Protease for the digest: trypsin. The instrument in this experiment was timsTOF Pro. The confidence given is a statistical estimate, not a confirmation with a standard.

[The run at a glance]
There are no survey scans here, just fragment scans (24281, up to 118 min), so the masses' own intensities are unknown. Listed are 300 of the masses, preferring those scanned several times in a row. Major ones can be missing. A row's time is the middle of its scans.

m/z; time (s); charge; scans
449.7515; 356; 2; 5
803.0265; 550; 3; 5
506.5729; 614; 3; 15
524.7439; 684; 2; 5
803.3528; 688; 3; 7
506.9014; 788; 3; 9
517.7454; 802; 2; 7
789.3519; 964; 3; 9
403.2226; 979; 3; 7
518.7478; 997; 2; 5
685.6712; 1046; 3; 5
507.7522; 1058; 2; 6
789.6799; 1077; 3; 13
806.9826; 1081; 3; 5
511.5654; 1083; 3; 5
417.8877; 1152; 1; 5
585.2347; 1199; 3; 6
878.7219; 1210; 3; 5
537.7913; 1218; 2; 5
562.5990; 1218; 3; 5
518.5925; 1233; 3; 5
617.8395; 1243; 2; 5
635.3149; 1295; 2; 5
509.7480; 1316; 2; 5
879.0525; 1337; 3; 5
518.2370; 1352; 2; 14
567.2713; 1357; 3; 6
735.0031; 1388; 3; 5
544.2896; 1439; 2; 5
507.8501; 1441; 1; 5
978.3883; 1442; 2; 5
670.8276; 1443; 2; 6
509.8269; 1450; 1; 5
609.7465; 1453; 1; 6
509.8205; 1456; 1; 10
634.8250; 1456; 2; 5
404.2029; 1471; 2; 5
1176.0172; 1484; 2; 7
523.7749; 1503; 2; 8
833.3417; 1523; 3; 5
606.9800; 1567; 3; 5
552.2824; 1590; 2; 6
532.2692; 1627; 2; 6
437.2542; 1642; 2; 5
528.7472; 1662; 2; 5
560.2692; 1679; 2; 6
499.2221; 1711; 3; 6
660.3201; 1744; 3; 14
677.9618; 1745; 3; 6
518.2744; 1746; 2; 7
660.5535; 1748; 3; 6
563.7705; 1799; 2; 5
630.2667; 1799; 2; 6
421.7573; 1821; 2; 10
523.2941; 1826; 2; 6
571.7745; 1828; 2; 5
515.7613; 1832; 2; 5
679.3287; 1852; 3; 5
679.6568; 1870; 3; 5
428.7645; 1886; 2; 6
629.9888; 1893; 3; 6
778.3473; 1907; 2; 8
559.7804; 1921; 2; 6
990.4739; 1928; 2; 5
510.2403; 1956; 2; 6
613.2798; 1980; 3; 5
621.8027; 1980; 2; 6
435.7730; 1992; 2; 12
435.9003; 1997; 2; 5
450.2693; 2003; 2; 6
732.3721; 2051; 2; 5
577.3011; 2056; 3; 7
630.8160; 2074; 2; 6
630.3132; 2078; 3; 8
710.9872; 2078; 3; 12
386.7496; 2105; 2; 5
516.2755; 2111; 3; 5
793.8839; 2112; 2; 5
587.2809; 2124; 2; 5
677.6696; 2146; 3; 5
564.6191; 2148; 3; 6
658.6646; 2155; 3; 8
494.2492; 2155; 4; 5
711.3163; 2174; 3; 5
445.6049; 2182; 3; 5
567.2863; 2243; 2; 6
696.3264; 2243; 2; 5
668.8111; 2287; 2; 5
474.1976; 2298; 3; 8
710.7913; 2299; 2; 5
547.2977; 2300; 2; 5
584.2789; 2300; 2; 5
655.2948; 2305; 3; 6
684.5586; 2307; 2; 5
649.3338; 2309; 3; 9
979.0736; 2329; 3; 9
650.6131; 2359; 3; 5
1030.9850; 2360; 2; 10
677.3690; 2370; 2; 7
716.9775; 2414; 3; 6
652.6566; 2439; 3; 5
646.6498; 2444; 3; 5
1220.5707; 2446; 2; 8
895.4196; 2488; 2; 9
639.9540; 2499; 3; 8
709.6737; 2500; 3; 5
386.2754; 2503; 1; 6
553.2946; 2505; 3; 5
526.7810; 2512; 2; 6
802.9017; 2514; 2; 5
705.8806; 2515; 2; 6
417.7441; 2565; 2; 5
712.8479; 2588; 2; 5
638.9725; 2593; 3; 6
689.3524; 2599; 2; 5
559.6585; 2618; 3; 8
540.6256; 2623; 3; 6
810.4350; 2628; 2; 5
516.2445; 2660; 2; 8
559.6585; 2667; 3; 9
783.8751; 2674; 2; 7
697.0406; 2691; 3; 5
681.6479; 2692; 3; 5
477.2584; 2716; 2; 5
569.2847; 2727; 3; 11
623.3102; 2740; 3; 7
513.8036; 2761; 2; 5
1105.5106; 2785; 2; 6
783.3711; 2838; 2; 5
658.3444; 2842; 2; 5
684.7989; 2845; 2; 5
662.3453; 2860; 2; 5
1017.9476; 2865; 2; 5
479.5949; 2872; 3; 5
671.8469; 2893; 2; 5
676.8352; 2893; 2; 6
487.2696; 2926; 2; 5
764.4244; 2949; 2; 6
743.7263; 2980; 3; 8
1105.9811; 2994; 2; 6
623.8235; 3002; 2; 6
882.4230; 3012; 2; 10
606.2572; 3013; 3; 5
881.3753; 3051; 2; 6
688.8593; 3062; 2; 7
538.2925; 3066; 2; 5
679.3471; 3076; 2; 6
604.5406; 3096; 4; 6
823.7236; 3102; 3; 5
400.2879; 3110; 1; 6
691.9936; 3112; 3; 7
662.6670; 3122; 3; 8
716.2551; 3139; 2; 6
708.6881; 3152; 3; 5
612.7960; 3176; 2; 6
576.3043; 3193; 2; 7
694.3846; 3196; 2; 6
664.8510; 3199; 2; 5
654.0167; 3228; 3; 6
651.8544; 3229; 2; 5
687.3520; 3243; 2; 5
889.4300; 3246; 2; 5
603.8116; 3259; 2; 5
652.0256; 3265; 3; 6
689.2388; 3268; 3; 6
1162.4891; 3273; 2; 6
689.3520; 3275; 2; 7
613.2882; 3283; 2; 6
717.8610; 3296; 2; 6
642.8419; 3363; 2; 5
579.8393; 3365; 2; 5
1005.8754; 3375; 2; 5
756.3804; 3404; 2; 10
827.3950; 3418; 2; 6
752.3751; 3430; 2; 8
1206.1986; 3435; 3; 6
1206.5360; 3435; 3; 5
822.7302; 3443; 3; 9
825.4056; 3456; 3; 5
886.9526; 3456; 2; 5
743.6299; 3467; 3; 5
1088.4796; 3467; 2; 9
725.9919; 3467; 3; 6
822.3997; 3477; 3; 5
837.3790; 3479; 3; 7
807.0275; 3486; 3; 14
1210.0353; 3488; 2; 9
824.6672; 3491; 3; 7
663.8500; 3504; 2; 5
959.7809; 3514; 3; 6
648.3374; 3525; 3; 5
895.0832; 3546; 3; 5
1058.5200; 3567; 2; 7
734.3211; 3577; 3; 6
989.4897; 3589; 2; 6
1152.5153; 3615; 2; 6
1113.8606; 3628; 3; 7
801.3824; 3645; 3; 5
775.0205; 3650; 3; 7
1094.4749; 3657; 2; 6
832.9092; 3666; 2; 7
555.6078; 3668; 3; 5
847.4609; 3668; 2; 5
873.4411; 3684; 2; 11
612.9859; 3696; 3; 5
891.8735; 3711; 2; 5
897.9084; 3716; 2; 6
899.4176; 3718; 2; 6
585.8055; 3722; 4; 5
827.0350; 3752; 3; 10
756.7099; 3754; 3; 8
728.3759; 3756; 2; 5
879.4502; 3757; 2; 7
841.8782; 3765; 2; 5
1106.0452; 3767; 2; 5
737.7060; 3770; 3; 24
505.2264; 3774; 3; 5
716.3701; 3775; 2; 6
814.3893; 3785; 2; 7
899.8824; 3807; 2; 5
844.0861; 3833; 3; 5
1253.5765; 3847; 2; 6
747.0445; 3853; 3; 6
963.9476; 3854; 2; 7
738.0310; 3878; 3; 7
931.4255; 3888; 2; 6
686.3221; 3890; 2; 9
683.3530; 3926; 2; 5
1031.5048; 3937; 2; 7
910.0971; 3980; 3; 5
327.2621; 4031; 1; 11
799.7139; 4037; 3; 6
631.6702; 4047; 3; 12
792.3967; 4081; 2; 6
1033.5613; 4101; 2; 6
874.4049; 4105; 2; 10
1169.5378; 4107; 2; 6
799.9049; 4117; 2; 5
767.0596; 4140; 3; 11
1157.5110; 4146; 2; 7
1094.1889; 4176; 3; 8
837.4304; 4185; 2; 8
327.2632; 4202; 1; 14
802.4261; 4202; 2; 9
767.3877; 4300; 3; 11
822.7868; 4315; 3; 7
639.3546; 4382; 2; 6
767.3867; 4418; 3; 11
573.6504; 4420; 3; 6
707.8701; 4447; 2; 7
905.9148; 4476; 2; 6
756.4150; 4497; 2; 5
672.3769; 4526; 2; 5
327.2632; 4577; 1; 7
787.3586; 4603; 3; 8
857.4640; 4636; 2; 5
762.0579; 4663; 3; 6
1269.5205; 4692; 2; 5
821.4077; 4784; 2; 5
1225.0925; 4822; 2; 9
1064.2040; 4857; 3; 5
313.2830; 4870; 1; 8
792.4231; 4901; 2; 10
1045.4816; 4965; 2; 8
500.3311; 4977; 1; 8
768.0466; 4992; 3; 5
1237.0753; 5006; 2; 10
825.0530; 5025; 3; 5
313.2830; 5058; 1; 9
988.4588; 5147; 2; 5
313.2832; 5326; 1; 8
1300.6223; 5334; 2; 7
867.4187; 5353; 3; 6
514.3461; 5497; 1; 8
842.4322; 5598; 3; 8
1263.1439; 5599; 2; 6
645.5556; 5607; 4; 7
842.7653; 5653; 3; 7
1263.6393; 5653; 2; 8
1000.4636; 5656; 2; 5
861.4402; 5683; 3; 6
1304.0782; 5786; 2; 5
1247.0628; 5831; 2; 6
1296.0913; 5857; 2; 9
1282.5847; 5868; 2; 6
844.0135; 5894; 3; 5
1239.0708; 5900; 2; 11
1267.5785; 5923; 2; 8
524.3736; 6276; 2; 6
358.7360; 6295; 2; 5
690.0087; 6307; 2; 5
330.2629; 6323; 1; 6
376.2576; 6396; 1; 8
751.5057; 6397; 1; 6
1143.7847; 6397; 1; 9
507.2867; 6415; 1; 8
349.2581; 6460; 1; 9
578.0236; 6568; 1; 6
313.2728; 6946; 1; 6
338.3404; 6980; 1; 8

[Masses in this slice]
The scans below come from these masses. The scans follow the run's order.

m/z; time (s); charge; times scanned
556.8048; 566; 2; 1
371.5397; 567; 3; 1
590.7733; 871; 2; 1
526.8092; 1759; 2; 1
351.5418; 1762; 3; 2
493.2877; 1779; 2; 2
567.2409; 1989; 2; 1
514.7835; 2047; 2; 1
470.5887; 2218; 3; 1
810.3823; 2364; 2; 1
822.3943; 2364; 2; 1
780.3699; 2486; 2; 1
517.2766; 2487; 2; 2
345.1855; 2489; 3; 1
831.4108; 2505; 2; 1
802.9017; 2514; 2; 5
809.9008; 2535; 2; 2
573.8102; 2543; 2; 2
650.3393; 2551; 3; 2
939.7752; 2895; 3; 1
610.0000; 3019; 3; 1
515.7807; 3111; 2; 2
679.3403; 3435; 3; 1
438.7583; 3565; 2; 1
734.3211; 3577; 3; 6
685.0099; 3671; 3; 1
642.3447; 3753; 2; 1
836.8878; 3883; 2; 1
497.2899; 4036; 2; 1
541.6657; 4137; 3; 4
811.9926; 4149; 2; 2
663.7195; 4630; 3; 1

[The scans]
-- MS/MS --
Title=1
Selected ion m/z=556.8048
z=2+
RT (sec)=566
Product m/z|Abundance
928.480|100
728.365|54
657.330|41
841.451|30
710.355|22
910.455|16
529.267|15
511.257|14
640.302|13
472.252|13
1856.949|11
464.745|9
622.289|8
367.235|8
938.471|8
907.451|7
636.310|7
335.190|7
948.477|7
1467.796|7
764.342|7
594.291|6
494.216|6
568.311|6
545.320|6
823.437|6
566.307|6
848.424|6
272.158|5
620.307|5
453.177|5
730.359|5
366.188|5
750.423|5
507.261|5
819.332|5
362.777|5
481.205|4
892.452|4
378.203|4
Likeliest peptide: ALSLAQGHSTK (near certain)
Peak identities:
  928.480 y9+
  728.365 y7+
  657.330 y6+
  841.451 y8+
  710.355 y7-H2O+
  529.267 y5+
  511.257 y5-H2O+
  640.302 y6-NH3+
  472.252 y4+
  464.745 y9++
  367.235 b4-H2O+
  335.190 y3+
  948.477 b10-H2O+
  823.437 y8-H2O+
  848.424 b9-NH3+
  272.158 b3+

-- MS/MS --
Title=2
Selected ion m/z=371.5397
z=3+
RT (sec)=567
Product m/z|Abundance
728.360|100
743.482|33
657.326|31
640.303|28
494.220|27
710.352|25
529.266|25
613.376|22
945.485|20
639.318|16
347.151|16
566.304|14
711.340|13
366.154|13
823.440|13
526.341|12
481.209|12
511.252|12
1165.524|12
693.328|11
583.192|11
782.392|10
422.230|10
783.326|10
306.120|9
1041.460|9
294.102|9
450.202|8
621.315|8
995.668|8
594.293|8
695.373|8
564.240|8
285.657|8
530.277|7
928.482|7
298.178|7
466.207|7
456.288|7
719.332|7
The same neutral mass as scan 1, at another charge and at about the same time. The peaks in common include scan 1's y5+, y6+, y7+ and y9+.
Likeliest peptide: ALSLAQGHSTK (very likely)
Peak identities:
  728.360 y7+
  657.326 y6+
  640.303 y6-NH3+
  710.352 y7-H2O+
  529.266 y5+
  639.318 y6-H2O+
  711.340 y7-NH3+
  823.440 y8-H2O+
  511.252 y5-H2O+
  928.482 y9+
  456.288 b5+

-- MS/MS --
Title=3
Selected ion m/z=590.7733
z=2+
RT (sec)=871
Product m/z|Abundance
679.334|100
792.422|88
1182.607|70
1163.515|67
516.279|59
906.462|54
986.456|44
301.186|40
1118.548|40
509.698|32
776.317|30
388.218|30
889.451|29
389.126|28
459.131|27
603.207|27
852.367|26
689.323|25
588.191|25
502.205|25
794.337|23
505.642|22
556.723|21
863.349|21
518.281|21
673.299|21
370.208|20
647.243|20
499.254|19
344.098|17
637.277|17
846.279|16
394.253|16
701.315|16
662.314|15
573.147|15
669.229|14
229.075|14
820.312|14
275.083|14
Likeliest peptide: C[Carbamidomethyl]NNLYQSPGK (near certain)
Peak identities:
  679.334 y6+
  792.422 y7+
  516.279 y5+
  906.462 y8+
  301.186 y3+
  388.218 y4+
  889.451 y8-NH3+
  389.126 b3+
  502.205 b4+
  863.349 b7-NH3+
  370.208 y4-H2O+
  499.254 y5-NH3+
  662.314 y6-NH3+
  275.083 b2+

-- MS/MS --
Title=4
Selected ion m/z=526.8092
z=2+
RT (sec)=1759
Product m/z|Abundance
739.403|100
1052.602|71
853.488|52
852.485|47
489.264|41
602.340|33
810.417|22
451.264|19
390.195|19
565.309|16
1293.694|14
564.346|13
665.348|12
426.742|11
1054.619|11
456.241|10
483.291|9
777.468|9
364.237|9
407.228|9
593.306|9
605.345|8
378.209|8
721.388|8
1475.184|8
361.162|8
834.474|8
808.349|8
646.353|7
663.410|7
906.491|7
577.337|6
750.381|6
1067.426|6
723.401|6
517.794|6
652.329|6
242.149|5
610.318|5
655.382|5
Likeliest peptide: SIIHLVGGEK (near certain)
Peak identities:
  739.403 y7+
  1052.602 p+
  852.485 y8+
  489.264 y5+
  602.340 y6+
  451.264 b4+
  390.195 y4+
  564.346 b5+
  426.742 y8++
  483.291 y9++
  777.468 b8+
  721.388 y7-H2O+
  834.474 y8-H2O+
  663.410 b6+
  906.491 b9+
  517.794 p-H2O++

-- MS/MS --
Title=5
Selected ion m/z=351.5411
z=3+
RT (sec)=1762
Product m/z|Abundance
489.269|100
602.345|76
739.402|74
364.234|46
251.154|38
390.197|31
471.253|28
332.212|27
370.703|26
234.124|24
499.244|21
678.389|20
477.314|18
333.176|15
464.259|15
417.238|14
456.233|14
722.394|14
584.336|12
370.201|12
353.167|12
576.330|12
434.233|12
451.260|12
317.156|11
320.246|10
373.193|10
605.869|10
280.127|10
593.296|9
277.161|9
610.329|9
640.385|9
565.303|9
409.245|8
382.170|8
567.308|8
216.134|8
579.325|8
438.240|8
The same neutral mass as scan 4, in a different charge state and at about the same time. The peaks in common include that scan's b4+, y4+, y5+, y6+ and y7+.
Likeliest peptide: SIIHLVGGEK (near certain)
Peak identities:
  489.269 y5+
  602.345 y6+
  739.402 y7+
  364.234 internal-IIH
  390.197 y4+
  471.253 y5-H2O+
  332.212 b6++
  477.314 internal-IIHL
  333.176 y3+
  722.394 y7-NH3+
  584.336 y6-H2O+
  451.260 b4+

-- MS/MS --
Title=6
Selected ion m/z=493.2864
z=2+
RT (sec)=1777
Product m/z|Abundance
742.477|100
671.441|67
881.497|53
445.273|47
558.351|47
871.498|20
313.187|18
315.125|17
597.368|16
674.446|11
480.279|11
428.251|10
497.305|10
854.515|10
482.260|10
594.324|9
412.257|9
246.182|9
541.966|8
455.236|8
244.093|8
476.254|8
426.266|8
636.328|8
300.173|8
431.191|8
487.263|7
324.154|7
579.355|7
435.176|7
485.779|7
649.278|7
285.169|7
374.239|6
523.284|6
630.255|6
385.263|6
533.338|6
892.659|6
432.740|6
Likeliest peptide: NEALIAQVK (near certain)
Peak identities:
  742.477 y7+
  671.441 y6+
  445.273 y4+
  558.351 y5+
  313.187 internal-IAQ
  315.125 b3+
  428.251 y4-NH3+
  854.515 y8-NH3+
  594.324 b6-H2O+
  246.182 y2+
  244.093 b2+
  426.266 internal-LIAQ
  374.239 y3+
  523.284 b5-H2O+

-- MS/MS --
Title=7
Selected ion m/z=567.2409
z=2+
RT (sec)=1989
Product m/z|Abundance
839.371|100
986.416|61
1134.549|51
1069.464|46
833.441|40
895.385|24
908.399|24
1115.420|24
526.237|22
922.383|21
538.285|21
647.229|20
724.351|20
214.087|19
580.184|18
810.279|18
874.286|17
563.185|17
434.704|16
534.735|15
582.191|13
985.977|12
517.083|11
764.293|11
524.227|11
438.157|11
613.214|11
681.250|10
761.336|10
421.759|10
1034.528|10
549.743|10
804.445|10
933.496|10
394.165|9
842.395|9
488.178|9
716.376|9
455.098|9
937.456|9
Likeliest peptide: FM[Oxidation]DGEDYIK (near certain)
Peak identities:
  839.371 y7+
  986.416 y8+
  538.285 y4+
  647.229 b6-CH4SO+
  724.351 y6+
  874.286 b7+

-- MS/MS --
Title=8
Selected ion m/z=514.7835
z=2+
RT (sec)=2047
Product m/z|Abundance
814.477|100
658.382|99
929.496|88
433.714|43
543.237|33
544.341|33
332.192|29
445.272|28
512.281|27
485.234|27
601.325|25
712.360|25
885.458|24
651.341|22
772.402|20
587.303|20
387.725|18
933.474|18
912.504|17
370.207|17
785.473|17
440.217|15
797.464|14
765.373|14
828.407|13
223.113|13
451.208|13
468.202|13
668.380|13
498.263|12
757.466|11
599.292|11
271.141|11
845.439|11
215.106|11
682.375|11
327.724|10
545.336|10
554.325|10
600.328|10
Likeliest peptide: VDGVNVLNAK (near certain)
Peak identities:
  814.477 y8+
  658.382 y6+
  929.496 y9+
  544.341 y5+
  332.192 y3+
  445.272 y4+
  485.234 b5+
  370.207 internal-GVNV
  797.464 y8-NH3+
  468.202 b5-NH3+
  757.466 y7+
  271.141 internal-GVN
  215.106 b2+

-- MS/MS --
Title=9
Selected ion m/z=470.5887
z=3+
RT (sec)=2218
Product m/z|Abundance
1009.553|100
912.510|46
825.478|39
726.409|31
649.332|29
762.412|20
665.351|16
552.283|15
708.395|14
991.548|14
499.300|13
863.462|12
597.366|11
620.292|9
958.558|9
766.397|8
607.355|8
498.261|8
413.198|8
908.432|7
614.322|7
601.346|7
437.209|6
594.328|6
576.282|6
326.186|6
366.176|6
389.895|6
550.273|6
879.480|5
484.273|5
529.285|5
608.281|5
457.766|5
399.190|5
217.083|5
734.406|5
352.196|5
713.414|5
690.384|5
Likeliest peptide: ITDAPSVEVHITK (very likely)
Peak identities:
  1009.553 y9+
  912.510 y8+
  825.478 y7+
  726.409 y6+
  708.395 y6-H2O+
  991.548 y9-H2O+
  597.366 y5+
  413.198 internal-PSVE
  366.176 internal-EVH
  352.196 internal-HIT

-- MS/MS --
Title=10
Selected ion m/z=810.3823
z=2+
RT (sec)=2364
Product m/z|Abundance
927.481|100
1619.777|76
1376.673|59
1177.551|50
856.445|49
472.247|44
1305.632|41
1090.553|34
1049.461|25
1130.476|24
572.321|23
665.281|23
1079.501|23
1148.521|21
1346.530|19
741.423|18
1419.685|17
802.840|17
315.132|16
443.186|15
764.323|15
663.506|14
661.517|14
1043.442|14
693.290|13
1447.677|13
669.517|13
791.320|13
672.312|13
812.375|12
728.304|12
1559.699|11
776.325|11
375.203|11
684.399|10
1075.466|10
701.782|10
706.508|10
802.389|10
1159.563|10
Likeliest peptide: NEAQSYAN[Deamidated]GIVPEAR (near certain)
Peak identities:
  927.481 y9+
  1376.673 y13+
  856.445 y8+
  472.247 y4+
  1305.632 y12+
  1090.553 y10+
  1049.461 b10+
  1148.521 b11+
  741.423 y7+
  315.132 b3+
  443.186 b4+
  764.323 b7+
  693.290 b6+
  375.203 y3+
  684.399 y6+
  1159.563 y11-H2O+

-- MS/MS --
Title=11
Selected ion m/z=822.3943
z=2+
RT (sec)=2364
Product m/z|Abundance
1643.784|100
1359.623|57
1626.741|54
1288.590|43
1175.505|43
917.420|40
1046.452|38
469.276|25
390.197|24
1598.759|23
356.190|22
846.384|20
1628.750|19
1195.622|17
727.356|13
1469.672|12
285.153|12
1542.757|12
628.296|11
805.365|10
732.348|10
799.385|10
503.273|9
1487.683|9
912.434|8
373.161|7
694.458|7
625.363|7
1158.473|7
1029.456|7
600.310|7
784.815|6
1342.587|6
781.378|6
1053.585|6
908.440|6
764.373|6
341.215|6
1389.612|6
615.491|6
Likeliest peptide: no peptide assigned

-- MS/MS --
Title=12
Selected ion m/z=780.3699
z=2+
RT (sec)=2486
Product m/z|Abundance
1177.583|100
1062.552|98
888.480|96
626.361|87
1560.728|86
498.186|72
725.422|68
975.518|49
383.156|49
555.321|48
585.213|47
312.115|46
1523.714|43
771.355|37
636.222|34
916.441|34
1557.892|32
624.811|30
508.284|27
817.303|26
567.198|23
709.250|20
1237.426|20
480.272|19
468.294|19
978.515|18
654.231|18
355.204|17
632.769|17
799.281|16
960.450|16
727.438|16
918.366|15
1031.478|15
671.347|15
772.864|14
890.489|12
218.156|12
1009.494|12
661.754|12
Likeliest peptide: [Gln->pyro-Glu]-QAEADSSYVASLHAK (near certain)
Peak identities:
  1177.583 y11+
  1062.552 y10+
  888.480 y8+
  626.361 y6+
  498.186 b5+
  725.422 y7+
  975.518 y9+
  383.156 b4+
  555.321 y5+
  585.213 b6+
  312.115 b3+
  771.355 p-H2O++
  624.811 y12++
  817.303 b8-H2O+
  567.198 b6-H2O+
  468.294 y4+
  654.231 b7-H2O+
  355.204 y3+

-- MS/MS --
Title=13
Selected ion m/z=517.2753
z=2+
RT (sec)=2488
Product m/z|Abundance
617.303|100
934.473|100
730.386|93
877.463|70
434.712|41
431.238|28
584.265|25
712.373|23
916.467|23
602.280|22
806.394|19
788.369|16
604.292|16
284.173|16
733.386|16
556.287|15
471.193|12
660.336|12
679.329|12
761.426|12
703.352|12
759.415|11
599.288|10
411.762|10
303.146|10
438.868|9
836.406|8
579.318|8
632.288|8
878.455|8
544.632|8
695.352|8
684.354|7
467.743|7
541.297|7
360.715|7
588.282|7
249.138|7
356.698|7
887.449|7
Likeliest peptide: VGFLGEFHK (near certain)
Peak identities:
  617.303 y5+
  934.473 y8+
  730.386 y6+
  877.463 y7+
  431.238 y3+
  712.373 y6-H2O+
  916.467 y8-H2O+
  284.173 y2+
  599.288 y5-H2O+
  467.743 y8++
  356.698 y6-H2O++
  887.449 b8+

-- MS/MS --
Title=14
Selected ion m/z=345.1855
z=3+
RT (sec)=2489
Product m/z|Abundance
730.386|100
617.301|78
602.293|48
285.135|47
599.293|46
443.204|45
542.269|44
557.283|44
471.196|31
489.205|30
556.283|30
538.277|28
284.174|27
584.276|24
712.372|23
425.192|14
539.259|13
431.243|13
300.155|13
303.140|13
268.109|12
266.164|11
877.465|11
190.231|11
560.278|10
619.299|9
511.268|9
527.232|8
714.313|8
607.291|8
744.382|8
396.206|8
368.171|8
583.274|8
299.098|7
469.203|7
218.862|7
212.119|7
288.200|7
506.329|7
Same neutral mass as scan 13, at another charge and at about the same time. Shared peaks include that scan's y2+, y3+, y5+, y6+ and y7+.
Likeliest peptide: VGFLGEFHK (near certain)
Peak identities:
  730.386 y6+
  617.301 y5+
  285.135 internal-FH
  599.293 y5-H2O+
  542.269 y4-H2O+
  471.196 internal-GEFH
  284.174 y2+
  712.372 y6-H2O+
  431.243 y3+
  300.155 y5-H2O++
  266.164 y2-H2O+
  877.465 y7+
  560.278 y4+

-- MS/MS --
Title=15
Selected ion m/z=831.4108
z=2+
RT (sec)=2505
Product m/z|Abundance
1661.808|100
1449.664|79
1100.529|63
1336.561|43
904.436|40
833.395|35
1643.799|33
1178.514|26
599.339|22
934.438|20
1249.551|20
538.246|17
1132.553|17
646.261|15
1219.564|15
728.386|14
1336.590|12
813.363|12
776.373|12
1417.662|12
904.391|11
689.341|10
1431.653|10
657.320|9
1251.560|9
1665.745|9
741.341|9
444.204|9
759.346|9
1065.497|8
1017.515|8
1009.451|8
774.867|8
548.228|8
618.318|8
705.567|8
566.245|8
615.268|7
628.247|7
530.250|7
Likeliest peptide: IVISADETGSAE[Carbamidomethyl]DVAK (toss-up) or IVISADETGSAED[Carbamidomethyl]VAK (long shot)
Peak identities (top candidate):
  1661.808 p+
  1449.664 y14+
  833.395 y8+
  1178.514 y11+
  599.339 b6+
  934.438 y9+
  1249.551 y12+
  728.386 b7+
  1336.590 y13+
  776.373 y7+
  689.341 y6+
  1431.653 y14-H2O+
  759.346 y7-NH3+
  774.867 y15++
  618.318 y5+

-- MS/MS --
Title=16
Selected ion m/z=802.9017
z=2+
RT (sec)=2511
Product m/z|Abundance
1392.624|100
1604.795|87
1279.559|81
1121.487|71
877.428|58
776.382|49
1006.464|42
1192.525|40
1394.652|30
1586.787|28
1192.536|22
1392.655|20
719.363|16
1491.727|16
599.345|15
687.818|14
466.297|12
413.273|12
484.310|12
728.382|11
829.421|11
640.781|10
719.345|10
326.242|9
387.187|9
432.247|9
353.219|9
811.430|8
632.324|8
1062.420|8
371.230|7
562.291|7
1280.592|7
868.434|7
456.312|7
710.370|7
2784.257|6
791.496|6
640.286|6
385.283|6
Likeliest peptide: IVISADETGSAEDVAK (near certain)
Peak identities:
  1604.795 p+
  1279.559 y13+
  1121.487 y11+
  877.428 y9+
  776.382 y8+
  1006.464 y10+
  1192.536 y12+
  1392.655 y14+
  719.363 y7+
  1491.727 y15+
  599.345 b6+
  687.818 y14-H2O++
  466.297 b5-H2O+
  413.273 b4+
  484.310 b5+
  728.382 b7+
  829.421 b8+
  326.242 b3+
  387.187 internal-ISAD
  432.247 y4+
  811.430 b8-H2O+
  632.324 y6+
  371.230 internal-VISA
  868.434 b9-H2O+
  710.370 b7-H2O+
  640.286 y13++
  385.283 a4+

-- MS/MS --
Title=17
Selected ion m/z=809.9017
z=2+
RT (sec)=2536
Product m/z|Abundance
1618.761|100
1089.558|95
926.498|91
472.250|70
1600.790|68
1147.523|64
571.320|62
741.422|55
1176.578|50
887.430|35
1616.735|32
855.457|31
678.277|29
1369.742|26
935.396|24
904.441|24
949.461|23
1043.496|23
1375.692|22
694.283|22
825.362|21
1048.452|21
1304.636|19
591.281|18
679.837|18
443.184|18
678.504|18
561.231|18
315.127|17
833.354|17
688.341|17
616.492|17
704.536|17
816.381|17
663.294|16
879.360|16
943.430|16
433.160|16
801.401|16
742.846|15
Compared with scan 10, the neutral mass is about 0.96 Da lighter. The peaks in common include that scan's b3+, b4+, y4+ and y7+. Shifted by that mass: that scan's y13+ to 1375.692.
Likeliest peptide: NEAQSYANGIVPEAR (very likely)
Peak identities:
  1618.761 p+
  1089.558 y10+
  926.498 y9+
  472.250 y4+
  1147.523 b11+
  571.320 y5+
  741.422 y7+
  1176.578 y11+
  855.457 y8+
  935.396 b9+
  1375.692 y13+
  1048.452 b10+
  1304.636 y12+
  679.837 y13-NH3++
  443.184 b4+
  315.127 b3+
  688.341 y13++

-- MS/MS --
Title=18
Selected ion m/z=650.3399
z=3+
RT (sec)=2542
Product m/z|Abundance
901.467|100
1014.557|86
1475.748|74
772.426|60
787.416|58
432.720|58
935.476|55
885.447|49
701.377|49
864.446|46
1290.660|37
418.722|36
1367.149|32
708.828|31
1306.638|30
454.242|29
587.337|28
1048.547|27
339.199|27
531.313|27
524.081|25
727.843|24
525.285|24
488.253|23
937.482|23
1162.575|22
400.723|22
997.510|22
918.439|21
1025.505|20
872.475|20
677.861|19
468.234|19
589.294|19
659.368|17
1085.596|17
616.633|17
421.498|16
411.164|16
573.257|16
Likeliest peptide: VRM[Oxidation]AINYAINQQGIVDK (near certain)
Peak identities:
  901.467 y8+
  1014.557 y9+
  1475.748 b13+
  787.416 y7+
  432.720 b7++
  935.476 b8+
  701.377 b6+
  864.446 b7+
  1290.660 b11+
  587.337 b5+
  1048.547 b9+
  531.313 y5+
  918.439 b8-NH3+
  468.234 b8++
  659.368 y6+
  1085.596 y10+

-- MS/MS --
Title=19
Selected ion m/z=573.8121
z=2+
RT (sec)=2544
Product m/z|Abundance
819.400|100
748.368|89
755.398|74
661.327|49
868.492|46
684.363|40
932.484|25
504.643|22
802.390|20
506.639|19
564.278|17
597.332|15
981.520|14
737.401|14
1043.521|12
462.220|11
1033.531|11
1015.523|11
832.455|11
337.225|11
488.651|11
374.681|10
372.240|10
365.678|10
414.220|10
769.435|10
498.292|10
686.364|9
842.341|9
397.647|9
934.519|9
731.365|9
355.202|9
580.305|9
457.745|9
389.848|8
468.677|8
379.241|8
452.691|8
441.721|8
Likeliest peptide: ITLASPEM[Oxidation]IR (near certain)
Peak identities:
  819.400 y7+
  748.368 y6+
  755.398 y7-CH4SO+
  661.327 y5+
  684.363 y6-CH4SO+
  932.484 y8+
  564.278 y4+
  597.332 y5-CH4SO+
  1033.531 y9+
  1015.523 y9-H2O+
  374.681 y6++
  365.678 y6-H2O++
  457.745 y8-H2O++

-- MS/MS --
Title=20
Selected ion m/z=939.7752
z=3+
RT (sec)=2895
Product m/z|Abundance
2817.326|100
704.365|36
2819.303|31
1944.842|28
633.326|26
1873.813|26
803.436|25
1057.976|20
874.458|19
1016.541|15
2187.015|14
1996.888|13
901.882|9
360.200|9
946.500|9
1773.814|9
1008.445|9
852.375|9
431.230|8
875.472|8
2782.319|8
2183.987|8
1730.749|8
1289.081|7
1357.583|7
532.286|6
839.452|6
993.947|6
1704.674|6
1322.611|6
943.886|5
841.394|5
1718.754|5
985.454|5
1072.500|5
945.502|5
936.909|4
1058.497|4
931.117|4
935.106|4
Likeliest peptide: IKPAGNVC[Carbamidomethyl]LEGDDSC[Carbamidomethyl]GGAAAAVATTAGGAR (very likely)
Peak identities:
  2817.326 p+
  704.365 y8+
  633.326 y7+
  803.436 y9+
  874.458 y10+
  1016.541 y12+
  1996.888 b21-H2O+
  360.200 y4+
  431.230 y5+
  1730.749 b17+
  532.286 y6+
  1718.754 y20-NH3+
  945.502 y11+
  936.909 b19++

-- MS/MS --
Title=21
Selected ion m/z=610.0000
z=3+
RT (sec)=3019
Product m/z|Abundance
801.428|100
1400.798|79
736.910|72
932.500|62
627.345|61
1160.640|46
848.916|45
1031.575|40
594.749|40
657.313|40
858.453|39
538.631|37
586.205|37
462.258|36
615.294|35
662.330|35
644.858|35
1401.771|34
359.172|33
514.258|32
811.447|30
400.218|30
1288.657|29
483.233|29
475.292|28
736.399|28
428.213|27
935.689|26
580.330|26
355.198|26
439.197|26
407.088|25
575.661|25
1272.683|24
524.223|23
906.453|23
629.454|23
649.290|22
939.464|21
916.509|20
Likeliest peptide: INEAIQQVSEQLTARK (very likely)
Peak identities:
  1400.798 y12+
  932.500 y8+
  1031.575 y9+
  400.218 a4+
  475.292 y4+
  736.399 y13++
  428.213 b4+
  580.330 y10++

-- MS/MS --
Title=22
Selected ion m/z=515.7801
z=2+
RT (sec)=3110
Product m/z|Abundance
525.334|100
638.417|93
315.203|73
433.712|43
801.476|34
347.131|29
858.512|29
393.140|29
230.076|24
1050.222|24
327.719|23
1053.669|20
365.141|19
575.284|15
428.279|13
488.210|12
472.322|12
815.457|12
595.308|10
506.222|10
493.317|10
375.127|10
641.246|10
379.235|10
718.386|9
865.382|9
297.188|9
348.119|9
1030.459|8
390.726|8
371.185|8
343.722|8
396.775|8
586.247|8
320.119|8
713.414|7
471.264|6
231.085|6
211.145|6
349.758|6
Likeliest peptide: [Carbamidomethyl]-DGYIPLPAK (likely) or D[Carbamidomethyl]GYIPLPAK (long shot)
Peak identities (top candidate):
  525.334 y5+
  638.417 y6+
  315.203 y3+
  801.476 y7+
  858.512 y8+
  393.140 b3+
  230.076 b2+
  365.141 a3+
  428.279 y4+
  488.210 b4-H2O+
  506.222 b4+
  375.127 b3-H2O+
  379.235 internal-PLPA
  297.188 y3-H2O+
  211.145 internal-IP

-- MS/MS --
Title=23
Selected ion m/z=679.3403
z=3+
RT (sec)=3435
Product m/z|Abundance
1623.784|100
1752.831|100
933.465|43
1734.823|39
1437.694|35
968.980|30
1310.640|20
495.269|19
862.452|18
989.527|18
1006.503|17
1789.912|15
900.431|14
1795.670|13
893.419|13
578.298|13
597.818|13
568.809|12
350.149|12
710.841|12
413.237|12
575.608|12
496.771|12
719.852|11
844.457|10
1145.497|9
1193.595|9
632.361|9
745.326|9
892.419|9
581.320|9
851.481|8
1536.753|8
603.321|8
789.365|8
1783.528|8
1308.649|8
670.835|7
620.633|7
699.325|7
Likeliest peptide: VALESVEDGFGATQLSREK (near certain)
Peak identities:
  1623.784 y15+
  1752.831 y16+
  933.465 y17++
  1734.823 y16-H2O+
  1437.694 y13+
  968.980 y18++
  495.269 y9++
  989.527 y9+
  900.431 b9+
  568.809 y10++
  710.841 y13-NH3++
  413.237 b4+
  844.457 y7-NH3+
  632.361 y5+
  581.320 b6-H2O+
  1536.753 y14+
  1308.649 y12+

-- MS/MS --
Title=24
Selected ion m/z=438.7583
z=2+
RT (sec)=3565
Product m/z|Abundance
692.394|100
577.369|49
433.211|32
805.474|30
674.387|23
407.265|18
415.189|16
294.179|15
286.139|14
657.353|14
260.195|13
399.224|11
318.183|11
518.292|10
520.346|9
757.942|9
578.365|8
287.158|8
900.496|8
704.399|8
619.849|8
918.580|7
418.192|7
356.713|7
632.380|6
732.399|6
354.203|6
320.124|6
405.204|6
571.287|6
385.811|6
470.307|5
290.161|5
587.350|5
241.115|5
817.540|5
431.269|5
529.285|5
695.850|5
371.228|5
Likeliest peptide: ALDGLFLK (near certain)
Peak identities:
  692.394 y6+
  577.369 y5+
  805.474 y7+
  674.387 y6-H2O+
  407.265 y3+
  286.139 internal-LDG
  260.195 y2+
  399.224 internal-LDGL
  520.346 y4+

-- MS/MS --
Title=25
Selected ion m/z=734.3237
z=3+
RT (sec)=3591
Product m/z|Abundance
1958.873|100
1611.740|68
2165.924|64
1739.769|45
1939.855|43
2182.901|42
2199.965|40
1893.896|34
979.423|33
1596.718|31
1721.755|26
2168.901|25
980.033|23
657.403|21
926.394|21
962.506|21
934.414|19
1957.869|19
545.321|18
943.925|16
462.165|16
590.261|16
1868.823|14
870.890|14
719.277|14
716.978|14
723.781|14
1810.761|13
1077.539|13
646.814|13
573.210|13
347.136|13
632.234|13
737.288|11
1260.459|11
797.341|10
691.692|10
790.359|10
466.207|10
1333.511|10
Likeliest peptide: DQAM[Oxidation]QFGDNTDGM[Oxidation]TLFHLK (near certain)
Peak identities:
  1611.740 y14+
  1939.855 y17-H2O+
  657.403 y5+
  962.506 y8+
  1957.869 y17+
  943.925 y16++
  462.165 b4+
  1868.823 y16-H2O+
  719.277 b6-H2O+
  1077.539 y9+
  646.814 y11++
  347.136 internal-QAM[Oxidation]
  737.288 b6+

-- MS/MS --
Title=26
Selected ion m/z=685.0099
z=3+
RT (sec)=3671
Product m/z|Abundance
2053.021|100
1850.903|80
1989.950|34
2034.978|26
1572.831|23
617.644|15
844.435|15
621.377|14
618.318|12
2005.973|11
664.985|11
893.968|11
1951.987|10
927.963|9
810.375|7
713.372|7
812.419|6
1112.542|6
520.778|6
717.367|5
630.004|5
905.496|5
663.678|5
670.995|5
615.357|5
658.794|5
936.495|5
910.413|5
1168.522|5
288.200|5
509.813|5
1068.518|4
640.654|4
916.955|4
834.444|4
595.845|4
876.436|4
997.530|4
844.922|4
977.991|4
Likeliest peptide: TTYDFDRLVSM[Oxidation]SPHVLR (very likely)
Peak identities:
  1850.903 y15+
  1572.831 y13+
  617.644 y15+++
  844.435 y14++
  621.377 y5+
  1951.987 y16+
  713.372 y12++
  288.200 y2+
  916.955 y15-H2O++

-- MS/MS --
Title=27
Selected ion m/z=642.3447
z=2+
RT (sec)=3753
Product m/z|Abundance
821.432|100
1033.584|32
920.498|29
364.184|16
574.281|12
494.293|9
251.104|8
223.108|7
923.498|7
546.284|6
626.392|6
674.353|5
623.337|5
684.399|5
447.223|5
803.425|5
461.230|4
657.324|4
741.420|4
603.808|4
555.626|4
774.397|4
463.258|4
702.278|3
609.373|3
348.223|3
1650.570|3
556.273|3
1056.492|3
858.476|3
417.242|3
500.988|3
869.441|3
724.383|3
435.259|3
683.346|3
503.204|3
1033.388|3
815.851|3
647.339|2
Likeliest peptide: SYLVPTEFVTK (near certain)
Peak identities:
  821.432 y7+
  1033.584 y9+
  920.498 y8+
  364.184 b3+
  574.281 internal-PTEFV
  494.293 y4+
  251.104 b2+
  223.108 a2+
  623.337 y5+
  803.425 y7-H2O+
  463.258 b4+
  724.383 y6+
  435.259 a4+

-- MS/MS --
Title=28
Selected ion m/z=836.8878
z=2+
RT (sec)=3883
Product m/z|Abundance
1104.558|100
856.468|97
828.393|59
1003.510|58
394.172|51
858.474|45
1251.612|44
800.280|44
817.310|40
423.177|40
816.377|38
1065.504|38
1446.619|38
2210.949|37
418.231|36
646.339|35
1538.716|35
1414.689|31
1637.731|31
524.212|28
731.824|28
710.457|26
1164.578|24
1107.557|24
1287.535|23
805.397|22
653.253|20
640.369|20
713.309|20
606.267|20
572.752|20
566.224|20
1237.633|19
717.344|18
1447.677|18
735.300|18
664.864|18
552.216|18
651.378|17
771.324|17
Likeliest peptide: SGNYFTM[Oxidation]PLDIEAAK (near certain)
Peak identities:
  1104.558 y10+
  856.468 y8+
  828.393 p-NH3++
  1003.510 y9+
  1251.612 y11+
  800.280 b7-NH3+
  817.310 b7+
  418.231 y4+
  646.339 y6+
  1414.689 y12+
  653.253 b6-NH3+
  552.216 b5-NH3+

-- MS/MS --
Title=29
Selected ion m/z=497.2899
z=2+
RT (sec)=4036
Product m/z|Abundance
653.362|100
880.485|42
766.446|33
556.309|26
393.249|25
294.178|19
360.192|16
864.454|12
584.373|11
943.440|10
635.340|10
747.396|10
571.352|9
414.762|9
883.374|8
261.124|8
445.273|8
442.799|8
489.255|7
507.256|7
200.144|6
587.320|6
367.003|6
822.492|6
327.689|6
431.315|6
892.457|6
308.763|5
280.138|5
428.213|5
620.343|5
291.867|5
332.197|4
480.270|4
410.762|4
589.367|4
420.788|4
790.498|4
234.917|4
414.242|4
Likeliest peptide: LNIPYVFK (near certain)
Peak identities:
  653.362 y5+
  880.485 y7+
  766.446 y6+
  556.309 y4+
  393.249 y3+
  294.178 y2+
  360.192 internal-PYV
  261.124 internal-PY
  507.256 internal-PYVF

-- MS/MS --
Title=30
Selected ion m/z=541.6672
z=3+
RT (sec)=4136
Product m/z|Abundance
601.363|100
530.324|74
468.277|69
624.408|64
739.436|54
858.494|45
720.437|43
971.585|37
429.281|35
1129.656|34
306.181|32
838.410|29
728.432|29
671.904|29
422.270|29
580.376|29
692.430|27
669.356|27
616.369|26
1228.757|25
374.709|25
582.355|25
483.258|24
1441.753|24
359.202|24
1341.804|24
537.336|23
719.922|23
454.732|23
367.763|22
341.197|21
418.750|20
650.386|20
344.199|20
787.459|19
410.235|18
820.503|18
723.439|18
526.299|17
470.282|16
Likeliest peptide: AIPLVGTIASVATGKPK (near certain)
Peak identities:
  601.363 y6+
  530.324 y5+
  468.277 internal-PLVGT
  858.494 y9+
  971.585 y10+
  429.281 y4+
  1129.656 y12+
  1341.804 y14+
  719.922 y15++
  787.459 y8+

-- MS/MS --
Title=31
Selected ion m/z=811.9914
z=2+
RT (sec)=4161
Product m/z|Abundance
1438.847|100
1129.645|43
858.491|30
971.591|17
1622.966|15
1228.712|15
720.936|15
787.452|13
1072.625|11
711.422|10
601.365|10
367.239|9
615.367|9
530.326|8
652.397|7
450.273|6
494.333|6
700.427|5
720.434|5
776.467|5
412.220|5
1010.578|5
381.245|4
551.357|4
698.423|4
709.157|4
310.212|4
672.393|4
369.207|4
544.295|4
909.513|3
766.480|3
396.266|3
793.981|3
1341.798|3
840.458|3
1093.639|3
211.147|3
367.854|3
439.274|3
The same neutral mass as scan 30, in a different charge state and at about the same time. Recurring here: scan 30's y5+, y6+, y8+, y9+, y10+, y12+ and y14+.
Likeliest peptide: AIPLVGTIASVATGKPK (near certain)
Peak identities:
  1438.847 y15+
  1129.645 y12+
  858.491 y9+
  971.591 y10+
  1622.966 p+
  1228.712 y13+
  787.452 y8+
  1072.625 y11+
  711.422 y15-NH3++
  601.365 y6+
  530.326 y5+
  652.397 b7+
  494.333 b5+
  700.427 y7+
  776.467 y16++
  551.357 b6+
  310.212 internal-PLV
  1341.798 y14+
  1093.639 b12+

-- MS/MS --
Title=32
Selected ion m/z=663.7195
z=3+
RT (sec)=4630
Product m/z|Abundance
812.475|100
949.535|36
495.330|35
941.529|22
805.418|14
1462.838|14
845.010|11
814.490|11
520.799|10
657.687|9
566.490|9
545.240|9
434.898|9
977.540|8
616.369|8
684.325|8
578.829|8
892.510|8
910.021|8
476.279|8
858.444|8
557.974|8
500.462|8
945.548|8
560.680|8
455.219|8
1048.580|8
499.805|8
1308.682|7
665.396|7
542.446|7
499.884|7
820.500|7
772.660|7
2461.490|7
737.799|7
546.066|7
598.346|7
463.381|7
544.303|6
Likeliest peptide: GVKPIPLDEVEPVENILK (very likely)
Peak identities:
  812.475 y7+
  949.535 b9+
  495.330 b5+
  941.529 y8+
  520.799 y9++
  616.369 y5+
  820.500 b8+
  598.346 y5-H2O+

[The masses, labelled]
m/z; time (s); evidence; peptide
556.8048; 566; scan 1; ALSLAQGHSTK
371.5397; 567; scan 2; ALSLAQGHSTK
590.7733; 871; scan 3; C[Carbamidomethyl]NNLYQSPGK
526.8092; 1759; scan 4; SIIHLVGGEK
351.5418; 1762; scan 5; SIIHLVGGEK
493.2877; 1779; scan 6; NEALIAQVK
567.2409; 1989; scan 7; FM[Oxidation]DGEDYIK
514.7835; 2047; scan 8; VDGVNVLNAK
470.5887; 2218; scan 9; ITDAPSVEVHITK
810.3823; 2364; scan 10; NEAQSYAN[Deamidated]GIVPEAR
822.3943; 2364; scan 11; unassigned
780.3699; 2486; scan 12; [Gln->pyro-Glu]-QAEADSSYVASLHAK
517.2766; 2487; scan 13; VGFLGEFHK
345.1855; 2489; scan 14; VGFLGEFHK
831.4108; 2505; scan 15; IVISADETGSAE[Carbamidomethyl]DVAK (only a guess)
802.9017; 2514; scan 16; IVISADETGSAEDVAK
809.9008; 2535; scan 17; NEAQSYANGIVPEAR
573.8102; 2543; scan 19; ITLASPEM[Oxidation]IR
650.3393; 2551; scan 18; VRM[Oxidation]AINYAINQQGIVDK
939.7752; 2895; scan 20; IKPAGNVC[Carbamidomethyl]LEGDDSC[Carbamidomethyl]GGAAAAVATTAGGAR
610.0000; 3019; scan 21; INEAIQQVSEQLTARK
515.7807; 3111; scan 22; [Carbamidomethyl]-DGYIPLPAK (site uncertain)
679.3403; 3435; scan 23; VALESVEDGFGATQLSREK
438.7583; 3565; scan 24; ALDGLFLK
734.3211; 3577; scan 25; DQAM[Oxidation]QFGDNTDGM[Oxidation]TLFHLK
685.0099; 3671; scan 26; TTYDFDRLVSM[Oxidation]SPHVLR
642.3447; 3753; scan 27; SYLVPTEFVTK
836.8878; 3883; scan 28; SGNYFTM[Oxidation]PLDIEAAK
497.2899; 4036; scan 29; LNIPYVFK
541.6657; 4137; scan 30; AIPLVGTIASVATGKPK
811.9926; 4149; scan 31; AIPLVGTIASVATGKPK
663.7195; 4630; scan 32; GVKPIPLDEVEPVENILK